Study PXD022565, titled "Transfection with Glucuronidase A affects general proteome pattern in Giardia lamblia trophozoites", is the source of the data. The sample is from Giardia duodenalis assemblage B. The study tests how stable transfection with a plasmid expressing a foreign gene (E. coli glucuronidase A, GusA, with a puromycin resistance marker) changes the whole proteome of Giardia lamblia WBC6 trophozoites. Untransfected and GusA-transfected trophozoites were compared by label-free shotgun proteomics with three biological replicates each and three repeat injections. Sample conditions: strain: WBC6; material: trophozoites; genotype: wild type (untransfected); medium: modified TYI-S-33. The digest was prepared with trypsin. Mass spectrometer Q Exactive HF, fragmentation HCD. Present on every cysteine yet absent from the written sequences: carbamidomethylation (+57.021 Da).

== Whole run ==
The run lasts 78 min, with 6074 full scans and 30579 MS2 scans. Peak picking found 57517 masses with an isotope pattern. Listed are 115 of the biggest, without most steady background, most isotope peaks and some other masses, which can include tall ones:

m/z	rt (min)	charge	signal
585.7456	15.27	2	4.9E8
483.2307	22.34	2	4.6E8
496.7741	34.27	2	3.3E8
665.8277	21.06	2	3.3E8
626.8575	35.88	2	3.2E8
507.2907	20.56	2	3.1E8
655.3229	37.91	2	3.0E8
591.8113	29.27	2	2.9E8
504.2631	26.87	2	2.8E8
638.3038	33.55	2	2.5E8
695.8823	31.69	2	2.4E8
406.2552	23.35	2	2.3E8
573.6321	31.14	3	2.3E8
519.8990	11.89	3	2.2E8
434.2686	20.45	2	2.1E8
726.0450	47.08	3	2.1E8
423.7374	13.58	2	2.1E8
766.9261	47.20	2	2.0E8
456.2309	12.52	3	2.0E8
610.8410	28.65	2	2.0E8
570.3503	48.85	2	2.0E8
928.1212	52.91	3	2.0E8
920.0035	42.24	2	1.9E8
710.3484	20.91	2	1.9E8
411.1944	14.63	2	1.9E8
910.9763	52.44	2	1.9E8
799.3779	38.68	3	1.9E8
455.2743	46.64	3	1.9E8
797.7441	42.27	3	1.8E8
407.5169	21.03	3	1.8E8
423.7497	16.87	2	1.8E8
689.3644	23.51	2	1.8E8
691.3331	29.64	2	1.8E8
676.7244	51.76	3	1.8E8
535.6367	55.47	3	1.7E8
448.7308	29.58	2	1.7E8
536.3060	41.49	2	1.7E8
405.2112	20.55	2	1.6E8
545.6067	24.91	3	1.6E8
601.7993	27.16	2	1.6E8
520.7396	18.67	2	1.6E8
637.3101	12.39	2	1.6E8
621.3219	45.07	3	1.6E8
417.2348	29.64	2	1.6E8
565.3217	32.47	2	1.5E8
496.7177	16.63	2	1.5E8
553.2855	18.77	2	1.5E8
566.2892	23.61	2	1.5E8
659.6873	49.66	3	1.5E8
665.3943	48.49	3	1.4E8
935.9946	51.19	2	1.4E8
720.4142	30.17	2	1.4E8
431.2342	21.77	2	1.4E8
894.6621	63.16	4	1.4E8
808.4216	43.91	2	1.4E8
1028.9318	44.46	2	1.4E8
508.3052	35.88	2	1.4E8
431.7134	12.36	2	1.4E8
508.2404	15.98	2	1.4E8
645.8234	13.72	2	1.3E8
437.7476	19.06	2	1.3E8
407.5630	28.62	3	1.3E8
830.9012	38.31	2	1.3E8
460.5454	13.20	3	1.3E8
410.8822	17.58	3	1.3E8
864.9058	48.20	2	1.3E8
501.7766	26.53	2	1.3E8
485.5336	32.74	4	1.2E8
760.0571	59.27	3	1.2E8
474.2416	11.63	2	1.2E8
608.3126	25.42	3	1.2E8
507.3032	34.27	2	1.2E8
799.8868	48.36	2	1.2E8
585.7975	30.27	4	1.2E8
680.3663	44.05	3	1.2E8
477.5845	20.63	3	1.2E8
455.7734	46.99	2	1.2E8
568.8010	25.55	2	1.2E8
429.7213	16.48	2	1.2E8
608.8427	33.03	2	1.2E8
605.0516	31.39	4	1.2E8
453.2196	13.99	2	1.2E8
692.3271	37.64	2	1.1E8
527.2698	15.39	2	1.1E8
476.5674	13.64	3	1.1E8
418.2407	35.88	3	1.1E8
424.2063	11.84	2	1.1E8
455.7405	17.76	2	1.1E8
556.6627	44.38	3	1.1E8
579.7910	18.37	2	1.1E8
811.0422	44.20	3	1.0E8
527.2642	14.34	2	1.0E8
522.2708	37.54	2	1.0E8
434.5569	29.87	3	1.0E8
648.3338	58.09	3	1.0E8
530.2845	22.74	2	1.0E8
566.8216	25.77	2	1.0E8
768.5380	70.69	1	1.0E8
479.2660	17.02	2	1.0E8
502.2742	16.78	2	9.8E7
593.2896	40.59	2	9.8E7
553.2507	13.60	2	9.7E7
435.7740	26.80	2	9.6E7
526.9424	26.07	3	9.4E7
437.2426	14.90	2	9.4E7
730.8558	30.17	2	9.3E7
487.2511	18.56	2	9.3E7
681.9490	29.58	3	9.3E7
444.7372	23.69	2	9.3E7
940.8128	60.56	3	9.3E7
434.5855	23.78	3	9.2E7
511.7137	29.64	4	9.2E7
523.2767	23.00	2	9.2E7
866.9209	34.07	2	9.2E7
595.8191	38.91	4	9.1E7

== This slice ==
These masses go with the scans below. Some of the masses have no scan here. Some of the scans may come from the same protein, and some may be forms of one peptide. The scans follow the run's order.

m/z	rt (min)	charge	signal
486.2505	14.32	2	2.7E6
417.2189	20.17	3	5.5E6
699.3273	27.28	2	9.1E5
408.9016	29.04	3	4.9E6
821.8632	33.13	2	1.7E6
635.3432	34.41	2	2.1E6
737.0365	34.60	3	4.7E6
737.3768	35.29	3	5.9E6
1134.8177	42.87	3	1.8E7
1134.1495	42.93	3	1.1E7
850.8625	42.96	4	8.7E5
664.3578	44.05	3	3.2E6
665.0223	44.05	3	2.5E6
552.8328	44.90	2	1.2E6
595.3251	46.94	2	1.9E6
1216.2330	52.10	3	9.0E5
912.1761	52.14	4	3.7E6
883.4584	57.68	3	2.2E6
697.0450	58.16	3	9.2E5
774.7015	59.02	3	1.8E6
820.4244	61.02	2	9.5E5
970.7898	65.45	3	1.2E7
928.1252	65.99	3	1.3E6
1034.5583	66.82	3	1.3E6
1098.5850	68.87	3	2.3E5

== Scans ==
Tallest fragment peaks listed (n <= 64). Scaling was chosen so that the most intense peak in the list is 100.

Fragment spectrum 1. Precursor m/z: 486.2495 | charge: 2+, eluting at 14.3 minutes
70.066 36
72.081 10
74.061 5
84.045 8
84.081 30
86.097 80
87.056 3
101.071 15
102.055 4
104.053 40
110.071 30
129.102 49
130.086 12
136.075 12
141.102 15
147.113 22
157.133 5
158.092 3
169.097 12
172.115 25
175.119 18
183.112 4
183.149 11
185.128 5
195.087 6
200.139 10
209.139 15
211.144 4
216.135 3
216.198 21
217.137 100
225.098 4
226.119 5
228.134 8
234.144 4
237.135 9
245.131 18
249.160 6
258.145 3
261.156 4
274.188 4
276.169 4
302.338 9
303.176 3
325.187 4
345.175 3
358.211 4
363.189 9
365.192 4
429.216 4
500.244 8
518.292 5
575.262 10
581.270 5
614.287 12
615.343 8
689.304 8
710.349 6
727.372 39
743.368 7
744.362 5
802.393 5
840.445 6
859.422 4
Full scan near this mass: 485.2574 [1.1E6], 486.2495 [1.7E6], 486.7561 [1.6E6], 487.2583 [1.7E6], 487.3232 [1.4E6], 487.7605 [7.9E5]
Peptide: MILNHSEK
Reliability: 0.90
Next best: -
Annotation:
ion	m/z
immonium E-18	84.045
immonium K-17	84.081
immonium L/I	86.097
immonium N	87.056
immonium E	102.055
immonium M	104.053
immonium H	110.071
y1-18	129.102
y1-17	130.086
y1	147.113
internal LN-28	200.139
a2	217.137
internal HS	225.098
internal LN	228.134
b2	245.131
y2-18	258.145
y3-18	345.175
b3	358.211
y3	363.189
internal LNH	365.192
y4	500.244
y5	614.287
y6-17	710.349
y6	727.372
y7	840.445

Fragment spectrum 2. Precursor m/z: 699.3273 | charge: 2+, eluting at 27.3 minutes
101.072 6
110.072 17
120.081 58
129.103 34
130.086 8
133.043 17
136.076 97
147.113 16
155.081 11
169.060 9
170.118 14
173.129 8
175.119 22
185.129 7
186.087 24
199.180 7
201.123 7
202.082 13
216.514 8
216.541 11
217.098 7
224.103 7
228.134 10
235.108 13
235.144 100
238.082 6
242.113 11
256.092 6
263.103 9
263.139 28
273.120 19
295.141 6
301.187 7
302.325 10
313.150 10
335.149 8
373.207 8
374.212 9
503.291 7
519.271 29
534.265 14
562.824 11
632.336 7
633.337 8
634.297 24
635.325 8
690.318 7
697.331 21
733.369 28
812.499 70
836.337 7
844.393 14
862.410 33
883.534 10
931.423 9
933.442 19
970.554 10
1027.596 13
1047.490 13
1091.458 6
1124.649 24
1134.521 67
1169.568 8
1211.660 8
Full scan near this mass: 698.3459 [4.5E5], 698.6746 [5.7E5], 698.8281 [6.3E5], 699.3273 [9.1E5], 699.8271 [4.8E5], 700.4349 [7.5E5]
Peptide: YVSNAEVDAICR at M+1
Reliability: 0.99
Next best: -
Annotation:
ion	m/z
immonium C(cam)	133.043
immonium Y	136.076
y1	175.119
internal AI	185.129
internal NA	186.087
internal SN	202.082
a2	235.144
b2	263.139
internal SNA	273.120
y2	335.149
y4	519.271
y5	634.297
prec-17^2	690.318
y6	733.369
y7-18	844.393
y7	862.410
b9-18	931.423
y8	933.442
y9	1047.490
y10	1134.521

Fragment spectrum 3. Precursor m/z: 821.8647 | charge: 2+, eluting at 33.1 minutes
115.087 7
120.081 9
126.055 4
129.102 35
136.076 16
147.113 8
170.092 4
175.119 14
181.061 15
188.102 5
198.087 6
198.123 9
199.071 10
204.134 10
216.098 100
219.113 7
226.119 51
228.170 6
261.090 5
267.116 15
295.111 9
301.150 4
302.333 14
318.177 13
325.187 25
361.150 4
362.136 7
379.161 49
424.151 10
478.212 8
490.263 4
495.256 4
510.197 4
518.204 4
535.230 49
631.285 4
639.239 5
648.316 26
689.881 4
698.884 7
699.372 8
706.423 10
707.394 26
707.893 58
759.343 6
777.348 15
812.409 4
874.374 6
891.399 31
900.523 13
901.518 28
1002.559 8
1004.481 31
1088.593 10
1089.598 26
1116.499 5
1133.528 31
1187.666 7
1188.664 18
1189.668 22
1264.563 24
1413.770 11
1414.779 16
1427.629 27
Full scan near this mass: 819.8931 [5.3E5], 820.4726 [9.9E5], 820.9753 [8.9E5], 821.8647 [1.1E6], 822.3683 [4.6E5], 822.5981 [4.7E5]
Peptide: SQYMELNELGCNGK
Reliability: 0.99
Next best: -
Annotation:
ion	m/z
y1-18	129.102
immonium Y	136.076
y1	147.113
a2	188.102
b2-18	198.087
b2-17	199.071
y2	204.134
b2	216.098
internal ME	261.090
internal YM-28	267.116
internal YM	295.111
y3-17	301.150
y3	318.177
b3-18	361.150
b3-17	362.136
b3	379.161
internal YME	424.151
y4	478.212
b4	510.197
y5-17	518.204
y5	535.230
y6-17	631.285
b5	639.239
y6	648.316
y7-18	759.343
y7	777.348
y8-17	874.374
y8	891.399
y9	1004.481
y10-17	1116.499
y10	1133.528
y11	1264.563
y12	1427.629

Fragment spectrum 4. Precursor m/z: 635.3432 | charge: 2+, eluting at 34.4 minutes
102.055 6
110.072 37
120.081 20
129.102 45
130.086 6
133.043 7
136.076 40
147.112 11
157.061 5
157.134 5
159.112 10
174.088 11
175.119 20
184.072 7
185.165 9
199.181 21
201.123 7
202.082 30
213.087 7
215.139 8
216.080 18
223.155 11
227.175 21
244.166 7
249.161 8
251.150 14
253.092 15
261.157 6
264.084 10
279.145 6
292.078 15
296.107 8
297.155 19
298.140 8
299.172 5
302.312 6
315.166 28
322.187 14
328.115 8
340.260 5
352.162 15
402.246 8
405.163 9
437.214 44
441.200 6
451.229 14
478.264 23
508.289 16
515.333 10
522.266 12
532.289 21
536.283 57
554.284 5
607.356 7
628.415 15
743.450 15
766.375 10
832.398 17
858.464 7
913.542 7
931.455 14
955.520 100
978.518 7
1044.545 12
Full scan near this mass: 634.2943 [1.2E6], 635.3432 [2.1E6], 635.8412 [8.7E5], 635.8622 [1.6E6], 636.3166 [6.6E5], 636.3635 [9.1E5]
Peptide: NSLPDDIIVQR
Reliability: 0.99
Next best: -
Annotation:
ion	m/z
a2	174.088
y1	175.119
b2-18	184.072
b2	202.082
b3-18	297.155
b3-17	298.140
b3	315.166
internal PDD	328.115
y3	402.246
internal LPDD	441.200
y8^2	478.264
y4	515.333
internal PDDII	554.284
y5	628.415
y7	858.464
y8	955.520

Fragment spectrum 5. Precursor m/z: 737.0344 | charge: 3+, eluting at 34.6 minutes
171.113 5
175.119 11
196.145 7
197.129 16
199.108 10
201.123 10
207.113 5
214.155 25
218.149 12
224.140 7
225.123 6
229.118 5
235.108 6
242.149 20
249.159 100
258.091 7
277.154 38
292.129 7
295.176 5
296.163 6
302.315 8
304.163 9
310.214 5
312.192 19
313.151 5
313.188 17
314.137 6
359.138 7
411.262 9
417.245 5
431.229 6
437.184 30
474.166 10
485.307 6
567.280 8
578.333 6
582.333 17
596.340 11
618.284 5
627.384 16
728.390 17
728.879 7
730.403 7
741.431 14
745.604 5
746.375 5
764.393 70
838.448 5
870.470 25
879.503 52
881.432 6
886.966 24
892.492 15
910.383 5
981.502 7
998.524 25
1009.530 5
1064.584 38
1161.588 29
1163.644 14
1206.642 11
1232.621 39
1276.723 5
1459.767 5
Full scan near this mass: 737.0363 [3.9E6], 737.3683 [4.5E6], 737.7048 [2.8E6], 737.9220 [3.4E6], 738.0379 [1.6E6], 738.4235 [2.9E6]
Peptide: YICPTDGPVSNLKPSQSFAK
Reliability: 0.90
Next best: -
Annotation:
ion	m/z
y2-17	201.123
y2	218.149
a2	249.159
b2	277.154
internal PSQ	313.151
internal PTD	314.137
internal CPT	359.138
b3	437.184
internal CPTD	474.166
internal PTDGPV	567.280
internal PSQSFA	618.284
y14^2	730.403
y7-18	746.375
y7	764.393
y16^2	838.448
y17^2	886.966
y8	892.492
y11	1206.642
y14	1459.767
Probable co-eluting peptide: QLAYQENPILER [z=2] - y1 175.119, b2 242.149, y2 304.163, b3 313.188, y3 417.245, y5 627.384, y7 870.470, y8 998.524, y9 1161.588, y10 1232.621

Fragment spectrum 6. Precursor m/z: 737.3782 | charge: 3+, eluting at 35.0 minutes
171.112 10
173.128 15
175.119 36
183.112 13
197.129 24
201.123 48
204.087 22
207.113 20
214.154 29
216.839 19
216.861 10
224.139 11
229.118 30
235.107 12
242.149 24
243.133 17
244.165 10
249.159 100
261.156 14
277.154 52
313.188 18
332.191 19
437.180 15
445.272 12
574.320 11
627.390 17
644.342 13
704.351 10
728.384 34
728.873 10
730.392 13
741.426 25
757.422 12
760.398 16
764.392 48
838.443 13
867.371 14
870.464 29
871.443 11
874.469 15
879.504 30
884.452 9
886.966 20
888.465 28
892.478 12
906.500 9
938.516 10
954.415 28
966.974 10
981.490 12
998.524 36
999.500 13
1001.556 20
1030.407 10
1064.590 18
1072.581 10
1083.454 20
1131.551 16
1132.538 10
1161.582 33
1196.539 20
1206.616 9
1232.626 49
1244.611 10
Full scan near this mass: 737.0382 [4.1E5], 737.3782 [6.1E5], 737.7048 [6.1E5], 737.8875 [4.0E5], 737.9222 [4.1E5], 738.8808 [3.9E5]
Peptide: YICPTDGPVSNLKPSQSFAK at M+1
Reliability: 0.70
Next best: -
Annotation:
ion	m/z
y3^2	183.112
y2-17	201.123
a2	249.159
b2	277.154
internal KPS	313.188
b3	437.180
y14^2	730.392
y7	764.392
y16^2	838.443
y8-18	874.469
y17^2	886.966
y8	892.478
y18^2	966.974

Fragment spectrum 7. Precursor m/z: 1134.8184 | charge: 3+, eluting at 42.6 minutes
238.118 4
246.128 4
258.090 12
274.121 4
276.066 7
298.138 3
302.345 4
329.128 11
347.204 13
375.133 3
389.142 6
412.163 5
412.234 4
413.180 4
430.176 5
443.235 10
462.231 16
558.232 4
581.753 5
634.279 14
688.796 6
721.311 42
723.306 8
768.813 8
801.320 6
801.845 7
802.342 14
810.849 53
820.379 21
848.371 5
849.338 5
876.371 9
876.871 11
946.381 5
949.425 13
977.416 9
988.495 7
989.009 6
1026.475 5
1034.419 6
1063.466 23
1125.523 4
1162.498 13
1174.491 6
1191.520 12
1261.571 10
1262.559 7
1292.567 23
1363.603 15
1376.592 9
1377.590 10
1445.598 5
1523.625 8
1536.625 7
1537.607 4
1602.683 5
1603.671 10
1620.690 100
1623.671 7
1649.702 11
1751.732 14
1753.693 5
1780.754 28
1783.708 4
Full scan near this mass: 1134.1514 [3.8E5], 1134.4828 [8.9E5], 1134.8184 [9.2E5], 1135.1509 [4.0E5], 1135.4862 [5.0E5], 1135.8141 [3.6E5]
Peptide: KPWECFEGQVDCIMPCATQNEVSGDDATR at M+2
Reliability: 0.99
Next best: -
Annotation:
ion	m/z
internal CI-28	246.128
internal PC	258.090
internal CI	274.121
internal DC	276.066
internal PCA	329.128
y3	347.204
internal VDC	375.133
b3	412.234
internal PWE	413.180
internal PCAT	430.176
y4	462.231
internal PCATQ	558.232
b9^2	581.753
y6	634.279
b11^2	688.796
y7	721.311
b12^2	768.813
y15-18^2	801.845
y15-17^2	802.342
y15^2	810.849
y8	820.379
b6	848.371
y16^2	876.371
y16^2 iso1	876.871
y9	949.425
b7	977.416
y10	1063.466
b9	1162.498
y11-17	1174.491
y11	1191.520
b10	1261.571
y12	1292.567
y13	1363.603
b11	1376.592
b11 iso1	1377.590
y14	1523.625
b12	1536.625
y15-18	1602.683
y15-17	1603.671
y15	1620.690
b13	1649.702
y16	1751.732
b14	1780.754

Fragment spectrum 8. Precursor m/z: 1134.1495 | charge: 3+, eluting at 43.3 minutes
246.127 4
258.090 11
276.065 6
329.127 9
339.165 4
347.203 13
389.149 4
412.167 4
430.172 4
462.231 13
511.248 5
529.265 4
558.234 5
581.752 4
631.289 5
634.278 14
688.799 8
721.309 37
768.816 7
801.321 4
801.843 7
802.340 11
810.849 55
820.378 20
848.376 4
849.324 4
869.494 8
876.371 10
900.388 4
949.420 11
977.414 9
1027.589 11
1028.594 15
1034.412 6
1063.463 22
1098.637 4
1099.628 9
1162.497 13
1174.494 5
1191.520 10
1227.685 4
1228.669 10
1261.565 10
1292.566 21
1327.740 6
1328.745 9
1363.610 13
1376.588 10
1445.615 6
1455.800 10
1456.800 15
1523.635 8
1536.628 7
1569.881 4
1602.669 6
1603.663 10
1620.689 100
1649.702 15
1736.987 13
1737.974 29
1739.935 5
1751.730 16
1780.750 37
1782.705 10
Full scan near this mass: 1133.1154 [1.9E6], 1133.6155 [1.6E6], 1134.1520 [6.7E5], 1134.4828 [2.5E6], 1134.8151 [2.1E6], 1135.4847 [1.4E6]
Peptide: KPWECFEGQVDCIMPCATQNEVSGDDATR
Reliability: 0.99
Next best: -
Annotation:
ion	m/z
internal PC	258.090
internal DC	276.065
internal PCA	329.127
y3	347.203
internal DCI	389.149
internal PCAT	430.172
y4	462.231
internal PCATQ	558.234
b9^2	581.752
b10^2	631.289
y6	634.278
b11^2	688.799
y7	721.309
b12^2	768.816
y15-18^2	801.843
y15-17^2	802.340
y15^2	810.849
y8	820.378
b6	848.376
internal PWECFE	849.324
y16^2	876.371
y9	949.420
b7	977.414
y10	1063.463
b9	1162.497
y11-17	1174.494
y11	1191.520
b10	1261.565
y12	1292.566
y13	1363.610
b11	1376.588
y14	1523.635
b12	1536.628
y15-18	1602.669
y15-17	1603.663
y15	1620.689
b13	1649.702
y16	1751.730
b14	1780.750

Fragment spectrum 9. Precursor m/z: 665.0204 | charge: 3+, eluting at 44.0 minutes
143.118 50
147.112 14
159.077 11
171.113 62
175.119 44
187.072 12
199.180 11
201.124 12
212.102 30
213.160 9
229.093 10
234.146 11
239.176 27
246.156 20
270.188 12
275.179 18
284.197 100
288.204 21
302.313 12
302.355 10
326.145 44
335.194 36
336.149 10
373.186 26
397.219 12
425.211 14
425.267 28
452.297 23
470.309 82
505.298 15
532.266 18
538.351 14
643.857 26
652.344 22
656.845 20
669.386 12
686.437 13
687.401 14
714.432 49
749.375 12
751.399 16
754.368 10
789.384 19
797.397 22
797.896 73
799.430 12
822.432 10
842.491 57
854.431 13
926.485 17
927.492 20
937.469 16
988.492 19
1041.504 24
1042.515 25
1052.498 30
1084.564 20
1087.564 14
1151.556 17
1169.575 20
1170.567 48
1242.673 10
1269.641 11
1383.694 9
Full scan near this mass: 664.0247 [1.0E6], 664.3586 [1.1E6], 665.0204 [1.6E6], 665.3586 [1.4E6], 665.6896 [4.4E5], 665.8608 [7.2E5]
Peptide: GLLLPN(deam)NVQDQEMLHIR at M+2
Reliability: 0.40
Next best: GLLLPNN(deam)VQDQEMLHIR at M+2 [0.35]; GLLLPNNVQ(deam)DQEMLHIR at M+2 [0.10]
Annotation (first sequence):
ion	m/z
a2	143.118
b2	171.113
y1	175.119
b3	284.197
y2	288.204
y5^2	335.194
y3	425.267
y4	538.351
y5	669.386
y13-17^2	789.384
y13^2	797.896
y14^2	854.431
y7	926.485
y7 iso1	927.492
y8	1041.504
y8 iso1	1042.515
y9-18	1151.556
y9	1169.575

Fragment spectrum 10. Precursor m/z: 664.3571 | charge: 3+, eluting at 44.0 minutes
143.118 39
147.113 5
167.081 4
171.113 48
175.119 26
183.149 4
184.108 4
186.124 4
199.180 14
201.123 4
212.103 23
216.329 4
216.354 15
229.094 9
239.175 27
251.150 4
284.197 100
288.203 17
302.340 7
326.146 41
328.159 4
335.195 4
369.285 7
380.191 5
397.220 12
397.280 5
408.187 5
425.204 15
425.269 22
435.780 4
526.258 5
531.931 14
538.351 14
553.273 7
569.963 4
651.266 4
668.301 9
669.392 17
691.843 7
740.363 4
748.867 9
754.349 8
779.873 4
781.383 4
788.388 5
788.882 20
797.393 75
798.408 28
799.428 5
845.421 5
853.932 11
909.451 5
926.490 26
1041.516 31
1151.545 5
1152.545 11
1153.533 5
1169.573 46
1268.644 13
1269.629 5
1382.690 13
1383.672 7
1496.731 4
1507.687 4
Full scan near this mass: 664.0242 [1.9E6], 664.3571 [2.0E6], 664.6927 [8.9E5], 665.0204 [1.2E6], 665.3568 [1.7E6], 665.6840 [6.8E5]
Peptide: GLLLPNNVQDQEMLHIR at M+1
Reliability: 0.99
Next best: -
Annotation:
ion	m/z
a2	143.118
b2	171.113
y1	175.119
internal PN-28	184.108
internal PN	212.103
internal NN	229.094
internal LH	251.150
b3	284.197
y2	288.203
internal PNN	326.146
internal NNV	328.159
y5^2	335.195
a4	369.285
b4	397.280
y3	425.269
y4	538.351
internal PNNVQ	553.273
internal PNNVQD	668.301
y5	669.392
y11^2	691.843
y12-17^2	740.363
y12^2	748.867
y13-18^2	788.388
y13-17^2	788.882
y13^2	797.393
y14-17^2	845.421
y14^2	853.932
y7-17	909.451
y7	926.490
y8	1041.516
y9-18	1151.545
y9-17	1152.545
y9	1169.573
y10	1268.644
y11	1382.690
y12	1496.731

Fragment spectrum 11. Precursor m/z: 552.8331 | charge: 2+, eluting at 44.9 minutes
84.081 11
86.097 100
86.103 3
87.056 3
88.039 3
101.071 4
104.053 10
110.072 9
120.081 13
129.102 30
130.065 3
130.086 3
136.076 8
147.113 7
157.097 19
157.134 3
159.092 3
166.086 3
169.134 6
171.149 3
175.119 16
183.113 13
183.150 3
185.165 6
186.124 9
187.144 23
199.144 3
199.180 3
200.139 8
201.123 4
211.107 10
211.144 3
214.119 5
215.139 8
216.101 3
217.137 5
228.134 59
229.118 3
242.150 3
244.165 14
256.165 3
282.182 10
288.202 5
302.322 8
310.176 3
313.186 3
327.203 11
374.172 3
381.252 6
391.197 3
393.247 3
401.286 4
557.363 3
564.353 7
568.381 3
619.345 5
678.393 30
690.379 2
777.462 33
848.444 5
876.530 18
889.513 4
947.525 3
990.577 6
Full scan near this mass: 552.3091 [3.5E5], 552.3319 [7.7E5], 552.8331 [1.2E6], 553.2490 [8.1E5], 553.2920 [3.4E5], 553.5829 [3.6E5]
Peptide: LNVVNYLIR at M+1
Reliability: 0.99
Next best: -
Annotation:
ion	m/z
immonium L/I	86.097
immonium N	87.056
immonium Y	136.076
internal VV-28	171.149
y1	175.119
internal NV-28	186.124
internal VV	199.144
a2	200.139
b2-17	211.107
internal NV	214.119
b2	228.134
y2	288.202
b3-17	310.176
internal NVV	313.186
b3	327.203
internal NYL	391.197
y3	401.286
y4	564.353
y5	678.393
y6	777.462
y7	876.530
y8	990.577

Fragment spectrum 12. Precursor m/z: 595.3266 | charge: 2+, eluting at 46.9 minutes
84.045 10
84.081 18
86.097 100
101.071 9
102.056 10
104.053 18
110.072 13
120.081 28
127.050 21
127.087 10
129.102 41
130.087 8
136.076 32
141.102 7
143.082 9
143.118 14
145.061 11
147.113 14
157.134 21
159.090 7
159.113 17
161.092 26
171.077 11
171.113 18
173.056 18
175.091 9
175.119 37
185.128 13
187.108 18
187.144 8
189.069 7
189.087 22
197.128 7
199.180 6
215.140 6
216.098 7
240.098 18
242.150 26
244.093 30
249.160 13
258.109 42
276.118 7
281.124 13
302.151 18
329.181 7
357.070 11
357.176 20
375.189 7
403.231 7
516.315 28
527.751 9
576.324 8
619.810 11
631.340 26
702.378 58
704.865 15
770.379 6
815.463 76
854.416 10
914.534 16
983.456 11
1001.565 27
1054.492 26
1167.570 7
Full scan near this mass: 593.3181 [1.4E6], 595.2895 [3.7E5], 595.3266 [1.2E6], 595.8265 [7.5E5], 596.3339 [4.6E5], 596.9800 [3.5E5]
Peptide: TSSVLADLLDR
Reliability: 0.99
Next best: -
Annotation:
ion	m/z
immonium L/I	86.097
internal LA-28	157.134
internal SV-28	159.113
a2	161.092
b2-18	171.077
y1	175.119
internal LA	185.128
internal SV	187.108
b2	189.087
b3-18	258.109
b3	276.118
b4-18	357.176
b4	375.189
y3	403.231
y4	516.315
y5	631.340
y6	702.378
y7	815.463
y8	914.534
y9	1001.565
Probable co-eluting peptide: GDAMGLAIAEYDRWSK [z=3] - y1 147.113, b2 173.056, b3 244.093, y4 576.324, y6 854.416, y7 983.456, y8 1054.492

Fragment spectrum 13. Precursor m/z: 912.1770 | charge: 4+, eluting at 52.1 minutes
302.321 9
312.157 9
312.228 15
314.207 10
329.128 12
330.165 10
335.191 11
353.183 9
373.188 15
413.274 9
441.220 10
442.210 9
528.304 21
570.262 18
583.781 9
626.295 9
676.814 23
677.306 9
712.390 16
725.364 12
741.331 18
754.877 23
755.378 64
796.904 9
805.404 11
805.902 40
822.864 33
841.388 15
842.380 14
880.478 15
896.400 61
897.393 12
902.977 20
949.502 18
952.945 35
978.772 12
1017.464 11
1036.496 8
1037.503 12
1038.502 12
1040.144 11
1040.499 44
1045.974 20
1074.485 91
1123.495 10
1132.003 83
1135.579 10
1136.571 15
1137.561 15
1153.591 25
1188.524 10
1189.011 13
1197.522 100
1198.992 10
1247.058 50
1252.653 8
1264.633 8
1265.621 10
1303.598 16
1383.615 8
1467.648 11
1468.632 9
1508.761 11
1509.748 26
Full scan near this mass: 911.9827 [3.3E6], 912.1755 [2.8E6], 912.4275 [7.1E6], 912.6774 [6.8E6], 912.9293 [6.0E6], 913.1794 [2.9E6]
Peptide: VVLTDPSPACIVMDGGEIFYEGEPIDRDEHER
Reliability: 0.99
Next best: -
Annotation:
ion	m/z
internal LTD-18	312.157
b3	312.228
internal VLT	314.207
internal PAC	329.128
internal LTD	330.165
internal PSPA	353.183
internal CIV	373.188
b4	413.274
y3	441.220
internal PACI	442.210
b5	528.304
y4	570.262
y9^2	583.781
internal PSPACI	626.295
y11^2	676.814
b7	712.390
y12^2	741.331
y13^2	822.864
y6	841.388
b9	880.478
y14^2	896.400
y15^2	952.945
y25^3	978.772
y16^2	1017.464
y27^3	1040.144
b10	1040.499
y17^2	1045.974
y18^2	1074.485
y19-17^2	1123.495
y19^2	1132.003
b11-18	1135.579
b11	1153.591
y20-18^2	1188.524
y20-17^2	1189.011
y20^2	1197.522
y21^2	1247.058
b12	1252.653
y22^2	1303.598
y23^2	1383.615
y25^2	1467.648

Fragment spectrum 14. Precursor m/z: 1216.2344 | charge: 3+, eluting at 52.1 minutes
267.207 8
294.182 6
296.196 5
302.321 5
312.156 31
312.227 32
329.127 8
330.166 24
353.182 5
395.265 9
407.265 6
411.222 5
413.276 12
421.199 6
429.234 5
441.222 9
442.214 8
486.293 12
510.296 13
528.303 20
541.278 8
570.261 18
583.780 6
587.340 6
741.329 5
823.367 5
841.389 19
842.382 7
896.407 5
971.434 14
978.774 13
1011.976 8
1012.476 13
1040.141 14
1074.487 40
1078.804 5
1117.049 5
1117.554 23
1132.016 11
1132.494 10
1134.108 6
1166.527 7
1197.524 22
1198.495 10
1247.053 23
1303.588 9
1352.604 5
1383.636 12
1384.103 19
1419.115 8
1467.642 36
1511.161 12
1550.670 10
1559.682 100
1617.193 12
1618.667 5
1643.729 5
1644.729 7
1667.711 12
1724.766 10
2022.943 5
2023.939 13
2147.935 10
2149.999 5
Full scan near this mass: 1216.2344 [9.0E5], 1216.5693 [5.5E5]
Peptide: VVLTDPSPACIVMDGGEIFYEGEPIDRDEHER at M+1
Reliability: 0.99
Next best: -
Annotation:
ion	m/z
internal LTD-18	312.156
b3	312.227
internal PAC	329.127
internal LTD	330.166
internal PSPA	353.182
b4-18	395.265
b4	413.276
y6^2	421.199
internal VLTD	429.234
y3	441.222
internal PACI	442.214
b5-18	510.296
b5	528.303
internal PACIV	541.278
y4	570.261
y9^2	583.780
y12^2	741.329
y6-18	823.367
y6	841.389
y14^2	896.407
y18^2	1074.487
y19^2	1132.016
y20^2	1197.524
y21^2	1247.053
y22^2	1303.588
y11	1352.604
y23^2	1383.636
y24^2	1419.115
y25^2	1467.642
y26^2	1511.161
y27-18^2	1550.670
y27^2	1559.682
y28^2	1617.193
y13	1644.729
y29^2	1667.711
y18	2147.935

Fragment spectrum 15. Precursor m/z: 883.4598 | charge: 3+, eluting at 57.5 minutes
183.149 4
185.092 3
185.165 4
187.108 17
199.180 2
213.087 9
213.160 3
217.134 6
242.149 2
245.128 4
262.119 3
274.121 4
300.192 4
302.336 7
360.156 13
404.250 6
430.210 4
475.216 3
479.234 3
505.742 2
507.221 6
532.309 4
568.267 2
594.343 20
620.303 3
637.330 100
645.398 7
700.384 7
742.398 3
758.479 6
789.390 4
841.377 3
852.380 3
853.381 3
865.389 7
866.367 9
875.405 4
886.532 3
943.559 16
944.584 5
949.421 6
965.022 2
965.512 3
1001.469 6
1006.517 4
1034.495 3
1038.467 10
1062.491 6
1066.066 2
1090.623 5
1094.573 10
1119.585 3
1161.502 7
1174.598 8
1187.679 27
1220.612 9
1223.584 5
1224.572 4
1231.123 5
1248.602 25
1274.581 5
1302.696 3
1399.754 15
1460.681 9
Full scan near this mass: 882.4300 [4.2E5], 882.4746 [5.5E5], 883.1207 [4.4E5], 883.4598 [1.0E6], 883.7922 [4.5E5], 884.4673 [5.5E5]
Peptide: SVLCGSDRYPLPDPFGQLLQGSLK at M+1
Reliability: 0.99
Next best: -
Annotation:
ion	m/z
internal PD-28	185.092
internal VL-28	185.165
b2	187.108
internal PD	213.087
internal VL	213.160
internal PF-28	217.134
internal QL	242.149
internal PF	245.128
internal LC	274.121
b3	300.192
internal DPF	360.156
y4	404.250
internal VLCG	430.210
y5	532.309
b10^2	568.267
y11^2	594.343
y6	645.398
y13^2	700.384
y7	758.479
b8	875.405
y8	886.532
y9	943.559
y17^2	965.022
b9	1038.467
y19^2	1066.066
y10	1090.623
y20^2	1094.573
y21^2	1174.598
y11	1187.679
a11	1220.612
y22^2	1231.123
b11	1248.602
y12	1302.696
y13	1399.754
b13	1460.681

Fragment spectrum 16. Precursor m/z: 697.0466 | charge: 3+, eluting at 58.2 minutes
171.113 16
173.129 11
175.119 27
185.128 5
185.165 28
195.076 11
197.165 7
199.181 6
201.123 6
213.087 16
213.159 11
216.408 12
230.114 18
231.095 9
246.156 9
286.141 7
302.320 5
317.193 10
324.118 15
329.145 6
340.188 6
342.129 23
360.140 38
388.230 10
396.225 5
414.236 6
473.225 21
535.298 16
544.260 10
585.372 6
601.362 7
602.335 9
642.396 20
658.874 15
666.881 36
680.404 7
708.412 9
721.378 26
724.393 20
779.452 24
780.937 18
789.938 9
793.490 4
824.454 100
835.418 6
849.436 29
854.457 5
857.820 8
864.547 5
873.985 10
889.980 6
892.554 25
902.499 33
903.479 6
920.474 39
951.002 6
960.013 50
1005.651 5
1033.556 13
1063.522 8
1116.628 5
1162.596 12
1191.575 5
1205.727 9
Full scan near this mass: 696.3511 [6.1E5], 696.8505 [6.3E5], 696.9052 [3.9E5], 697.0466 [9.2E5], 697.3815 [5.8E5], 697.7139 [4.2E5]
Peptide: GIDGVSLDMLAANGIFALRR
Reliability: 0.90
Next best: -
Annotation:
ion	m/z
b2	171.113
y1	175.119
b3	286.141
y11^2	601.362
y12^2	666.881
y13^2	724.393
y14^2	780.937
y15^2	824.454
y16^2	873.985
y17^2	902.499
y18-18^2	951.002
y18^2	960.013

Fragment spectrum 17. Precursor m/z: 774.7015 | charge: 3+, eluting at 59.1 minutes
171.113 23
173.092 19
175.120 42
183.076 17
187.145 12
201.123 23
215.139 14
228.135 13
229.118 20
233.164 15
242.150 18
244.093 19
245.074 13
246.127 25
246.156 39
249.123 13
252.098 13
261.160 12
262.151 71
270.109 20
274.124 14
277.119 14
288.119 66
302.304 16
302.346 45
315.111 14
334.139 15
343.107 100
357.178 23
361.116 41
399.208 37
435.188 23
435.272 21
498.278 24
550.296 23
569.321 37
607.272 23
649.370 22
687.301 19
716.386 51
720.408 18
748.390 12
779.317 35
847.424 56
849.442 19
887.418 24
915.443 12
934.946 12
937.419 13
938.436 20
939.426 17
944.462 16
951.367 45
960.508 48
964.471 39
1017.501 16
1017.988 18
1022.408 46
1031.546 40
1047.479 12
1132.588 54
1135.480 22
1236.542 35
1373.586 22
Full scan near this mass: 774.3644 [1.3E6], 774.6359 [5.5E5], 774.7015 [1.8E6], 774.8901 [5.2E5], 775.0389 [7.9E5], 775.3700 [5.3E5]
Peptide: TGEFLSSLLHTLAGDGDTEDSR at M+1
Reliability: 0.99
Next best: -
Annotation:
ion	m/z
y1	175.120
internal LAG	242.150
internal AGD	244.093
y2	262.151
b3-18	270.109
b3	288.119
internal GEF	334.139
internal LAGD	357.178
b4	435.188
y5	607.272
y13^2	687.301
y7	779.317
y17^2	887.418
y18-18^2	934.946
y9	951.367
y19^2	1017.501
y10	1022.408
y11	1135.480
y12	1236.542
y13	1373.586

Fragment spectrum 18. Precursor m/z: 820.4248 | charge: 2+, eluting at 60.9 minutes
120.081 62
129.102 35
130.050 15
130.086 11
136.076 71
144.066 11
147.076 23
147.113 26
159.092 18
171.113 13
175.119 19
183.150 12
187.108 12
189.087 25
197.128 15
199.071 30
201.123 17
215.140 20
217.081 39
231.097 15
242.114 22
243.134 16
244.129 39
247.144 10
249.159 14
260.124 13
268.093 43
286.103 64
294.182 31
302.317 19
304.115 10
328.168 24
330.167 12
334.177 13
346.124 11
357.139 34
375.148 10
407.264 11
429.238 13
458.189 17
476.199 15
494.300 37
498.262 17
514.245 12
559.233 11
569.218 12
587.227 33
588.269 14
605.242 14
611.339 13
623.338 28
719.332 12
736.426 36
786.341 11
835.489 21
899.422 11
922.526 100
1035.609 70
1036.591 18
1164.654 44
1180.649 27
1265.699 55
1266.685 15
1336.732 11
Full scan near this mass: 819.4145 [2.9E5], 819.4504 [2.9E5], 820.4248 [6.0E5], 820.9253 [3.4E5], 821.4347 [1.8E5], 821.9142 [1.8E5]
Peptide: DTSATEISVIESIFK
Reliability: 0.99
Next best: -
Annotation:
ion	m/z
immonium F	120.081
y1-18	129.102
y1-17	130.086
y1	147.113
internal SV	187.108
a2	189.087
b2-18	199.071
internal IS	201.123
internal EI-28	215.140
b2	217.081
internal TE	231.097
internal TSA-18	242.114
internal EI	243.134
internal TSA	260.124
b3-18	286.103
y2	294.182
b3	304.115
internal EIS	330.167
b4-18	357.139
b4	375.148
y3	407.264
internal EISV	429.238
b5-18	458.189
b5	476.199
y4	494.300
b6-18	587.227
b6	605.242
y5	623.338
y6	736.426
y7	835.489
y8	922.526
y9	1035.609
y10	1164.654
y11	1265.699
y12	1336.732

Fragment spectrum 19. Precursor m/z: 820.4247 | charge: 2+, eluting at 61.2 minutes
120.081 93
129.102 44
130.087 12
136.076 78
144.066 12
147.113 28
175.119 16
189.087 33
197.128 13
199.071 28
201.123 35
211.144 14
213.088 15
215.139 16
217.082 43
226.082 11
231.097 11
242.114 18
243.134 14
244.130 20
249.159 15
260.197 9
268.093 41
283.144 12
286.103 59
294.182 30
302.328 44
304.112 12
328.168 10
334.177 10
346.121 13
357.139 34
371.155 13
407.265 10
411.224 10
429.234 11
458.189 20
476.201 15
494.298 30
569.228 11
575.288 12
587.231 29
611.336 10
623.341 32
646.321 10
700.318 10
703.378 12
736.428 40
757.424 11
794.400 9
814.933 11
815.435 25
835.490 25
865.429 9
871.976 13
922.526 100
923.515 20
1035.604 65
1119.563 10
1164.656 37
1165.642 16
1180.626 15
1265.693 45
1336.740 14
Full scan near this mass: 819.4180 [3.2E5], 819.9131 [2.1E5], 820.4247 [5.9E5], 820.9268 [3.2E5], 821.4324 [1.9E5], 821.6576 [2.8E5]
The same precursor as scan 18 and at about the same time. The peaks in common include that scan's y5, y6, y7, y8, y9, y10, y11 and y12.
Peptide: DTSATEISVIESIFK
Reliability: 0.99
Next best: -
Annotation:
ion	m/z
immonium F	120.081
y1-18	129.102
y1-17	130.087
y1	147.113
a2	189.087
b2-18	199.071
internal IS	201.123
internal TE-18	213.088
internal EI-28	215.139
b2	217.082
internal TE	231.097
internal EI	243.134
b3-18	286.103
y2	294.182
b3	304.112
b4-18	357.139
y3	407.265
internal EISV	429.234
b5-18	458.189
b5	476.201
y4	494.298
b6-18	587.231
y5	623.341
b7-18	700.318
y13-18^2	703.378
y6	736.428
y7	835.490
y8	922.526
y9	1035.604
y10	1164.656
y11	1265.693
y12	1336.740

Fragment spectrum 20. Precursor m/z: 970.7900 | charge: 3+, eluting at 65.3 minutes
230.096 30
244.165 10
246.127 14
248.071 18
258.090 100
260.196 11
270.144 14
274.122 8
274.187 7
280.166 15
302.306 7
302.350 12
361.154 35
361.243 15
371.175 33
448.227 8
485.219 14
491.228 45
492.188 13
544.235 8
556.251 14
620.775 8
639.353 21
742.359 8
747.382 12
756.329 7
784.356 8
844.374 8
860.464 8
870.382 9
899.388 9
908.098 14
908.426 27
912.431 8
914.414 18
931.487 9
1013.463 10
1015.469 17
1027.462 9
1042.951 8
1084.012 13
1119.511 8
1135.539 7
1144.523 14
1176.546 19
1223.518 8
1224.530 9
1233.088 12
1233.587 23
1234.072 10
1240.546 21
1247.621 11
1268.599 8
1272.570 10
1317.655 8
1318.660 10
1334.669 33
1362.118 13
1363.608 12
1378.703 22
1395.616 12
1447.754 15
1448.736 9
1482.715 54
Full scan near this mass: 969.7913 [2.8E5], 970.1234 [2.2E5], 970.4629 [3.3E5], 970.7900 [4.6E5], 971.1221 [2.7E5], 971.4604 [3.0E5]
Peptide: ITHFCLGDAIASIFGGCLDQLEPSCK at M+1
Reliability: 0.60
Next best: -
Annotation:
ion	m/z
y4	491.228
y7-17	844.374
b9	1015.469
b12-18	1268.599
y12	1363.608

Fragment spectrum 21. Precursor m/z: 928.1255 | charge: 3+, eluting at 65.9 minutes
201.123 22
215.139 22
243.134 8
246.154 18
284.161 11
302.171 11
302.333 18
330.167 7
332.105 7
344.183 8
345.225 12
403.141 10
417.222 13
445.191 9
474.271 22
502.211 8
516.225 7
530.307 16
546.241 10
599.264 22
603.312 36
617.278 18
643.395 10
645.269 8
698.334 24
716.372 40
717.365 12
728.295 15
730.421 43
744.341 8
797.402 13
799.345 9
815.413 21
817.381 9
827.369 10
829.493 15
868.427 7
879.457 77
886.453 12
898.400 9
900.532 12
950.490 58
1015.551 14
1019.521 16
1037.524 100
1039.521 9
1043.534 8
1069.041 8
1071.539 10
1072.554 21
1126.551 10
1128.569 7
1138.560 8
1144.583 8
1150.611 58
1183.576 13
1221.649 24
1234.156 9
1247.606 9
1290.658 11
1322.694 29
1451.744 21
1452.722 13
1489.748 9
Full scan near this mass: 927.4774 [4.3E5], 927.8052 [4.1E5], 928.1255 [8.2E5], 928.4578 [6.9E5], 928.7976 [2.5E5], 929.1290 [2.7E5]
Peptide: not identified

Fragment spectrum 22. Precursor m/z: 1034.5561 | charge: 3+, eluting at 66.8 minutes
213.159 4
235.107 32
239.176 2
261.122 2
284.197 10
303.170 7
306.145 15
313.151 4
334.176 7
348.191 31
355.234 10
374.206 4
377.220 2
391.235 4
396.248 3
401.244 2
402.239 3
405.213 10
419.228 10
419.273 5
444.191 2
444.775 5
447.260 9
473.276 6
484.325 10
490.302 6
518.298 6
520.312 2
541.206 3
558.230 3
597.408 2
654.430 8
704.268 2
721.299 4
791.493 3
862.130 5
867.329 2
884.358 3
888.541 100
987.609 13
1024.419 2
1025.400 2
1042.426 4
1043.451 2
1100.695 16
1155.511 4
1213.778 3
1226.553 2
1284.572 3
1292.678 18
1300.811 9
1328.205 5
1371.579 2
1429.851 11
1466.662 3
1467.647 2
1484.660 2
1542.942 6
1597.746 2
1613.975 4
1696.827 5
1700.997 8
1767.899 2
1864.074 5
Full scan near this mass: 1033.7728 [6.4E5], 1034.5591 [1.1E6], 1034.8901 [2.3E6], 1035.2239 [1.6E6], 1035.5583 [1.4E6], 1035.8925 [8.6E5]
Peptide: YALVAPSGAMNYYSAIESILVPHGLPVIR
Reliability: 0.99
Next best: -
Annotation:
ion	m/z
internal LV	213.159
b2	235.107
internal ALV	284.197
internal APSG	313.151
b3	348.191
internal ALVA	355.234
y7^2	396.248
internal PSGAM	444.191
y8^2	444.775
b4	447.260
y4	484.325
a5	490.302
b5	518.298
internal PSGAMN	558.230
y5	597.408
y6	654.430
y7	791.493
y8	888.541
y9	987.609
y10	1100.695
y11	1213.778
y24^2	1292.678
y12	1300.811
y25^2	1328.205
y13	1429.851
y14	1542.942
y15	1613.975
y16	1700.997
y17	1864.074

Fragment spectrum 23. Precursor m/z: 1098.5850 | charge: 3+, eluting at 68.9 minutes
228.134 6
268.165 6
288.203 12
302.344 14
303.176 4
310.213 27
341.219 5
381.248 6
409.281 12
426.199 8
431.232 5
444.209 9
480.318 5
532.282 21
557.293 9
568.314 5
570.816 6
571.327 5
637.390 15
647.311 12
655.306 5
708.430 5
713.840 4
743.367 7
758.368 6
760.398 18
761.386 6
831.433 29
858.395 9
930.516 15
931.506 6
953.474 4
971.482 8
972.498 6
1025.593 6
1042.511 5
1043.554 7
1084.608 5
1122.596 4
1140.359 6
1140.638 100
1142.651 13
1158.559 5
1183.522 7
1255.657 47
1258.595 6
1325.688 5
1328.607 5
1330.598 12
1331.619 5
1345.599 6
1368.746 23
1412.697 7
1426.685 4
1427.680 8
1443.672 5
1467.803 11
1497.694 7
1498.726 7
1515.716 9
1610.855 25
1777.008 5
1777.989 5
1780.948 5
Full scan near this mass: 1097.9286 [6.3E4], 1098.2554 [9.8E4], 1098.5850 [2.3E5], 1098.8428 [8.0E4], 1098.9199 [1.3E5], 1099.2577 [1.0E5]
Peptide: AGSVEIWDIADTSVAPVLVLDPIVALDTQQR at M+2
Reliability: 0.98
Next best: -
Annotation:
ion	m/z
internal VAP	268.165
y2	303.176
internal PVL	310.213
internal APVL	381.248
internal PVLV	409.281
b5-18	426.199
y3	431.232
b5	444.209
y4	532.282
b6	557.293
y10^2	570.816
internal PVLVLD	637.390
y5	647.311
b7	743.367
y6	760.398
y7	831.433
b8	858.395
y8	930.516
b9-18	953.474
b9	971.482
b10	1042.511
y10	1140.638
y11	1255.657
b12	1258.595
y12	1368.746
b14-18	1426.685
b14-18 iso1	1427.680
y13	1467.803
b15-18	1497.694
b15	1515.716
y30^2	1610.855
y16	1777.008

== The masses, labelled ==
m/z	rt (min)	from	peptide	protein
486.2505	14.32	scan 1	MILNHSEK	-
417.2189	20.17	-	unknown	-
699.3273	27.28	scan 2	YVSNAEVDAICR at M+1	-
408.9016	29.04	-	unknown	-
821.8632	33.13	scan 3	SQYMELNELGCNGK	-
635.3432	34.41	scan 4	NSLPDDIIVQR	EIF6
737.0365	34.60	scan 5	YICPTDGPVSNLKPSQSFAK	-
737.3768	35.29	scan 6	YICPTDGPVSNLKPSQSFAK at M+1 (uncertain)	-
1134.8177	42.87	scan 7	KPWECFEGQVDCIMPCATQNEVSGDDATR at M+2	-
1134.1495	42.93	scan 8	KPWECFEGQVDCIMPCATQNEVSGDDATR	-
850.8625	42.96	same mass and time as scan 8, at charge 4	KPWECFEGQVDCIMPCATQNEVSGDDATR	-
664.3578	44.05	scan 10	GLLLPNNVQDQEMLHIR at M+1	EIF6
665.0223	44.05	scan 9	GLLLPN(deam)NVQDQEMLHIR at M+2 (uncertain)	EIF6
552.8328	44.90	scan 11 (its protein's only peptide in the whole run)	LNVVNYLIR at M+1	Protein 21.1 (A0A132NW13) (rests on one peptide)
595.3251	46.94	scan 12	TSSVLADLLDR	-
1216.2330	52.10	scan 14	VVLTDPSPACIVMDGGEIFYEGEPIDRDEHER at M+1	-
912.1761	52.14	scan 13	VVLTDPSPACIVMDGGEIFYEGEPIDRDEHER	-
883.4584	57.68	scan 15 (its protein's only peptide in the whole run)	SVLCGSDRYPLPDPFGQLLQGSLK at M+1	Metalloprotease/ insulinase family (A0A132NSI4) (rests on one peptide)
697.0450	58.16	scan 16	GIDGVSLDMLAANGIFALRR	-
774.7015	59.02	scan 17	TGEFLSSLLHTLAGDGDTEDSR at M+1	-
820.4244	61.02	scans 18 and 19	DTSATEISVIESIFK	EIF6
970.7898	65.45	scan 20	ITHFCLGDAIASIFGGCLDQLEPSCK at M+1 (uncertain)	-
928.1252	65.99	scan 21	unknown	-
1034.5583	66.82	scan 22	YALVAPSGAMNYYSAIESILVPHGLPVIR	EIF6
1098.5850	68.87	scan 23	AGSVEIWDIADTSVAPVLVLDPIVALDTQQR at M+2	-

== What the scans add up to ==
- Scans 4, 9, 10, 18, 19 and 22: 4 peptides of Eukaryotic translation initiation factor 6 (EIF6, A0A132NNS4). These scans cover residues 24-52, 71-98 and 211-225 of its 247 residues.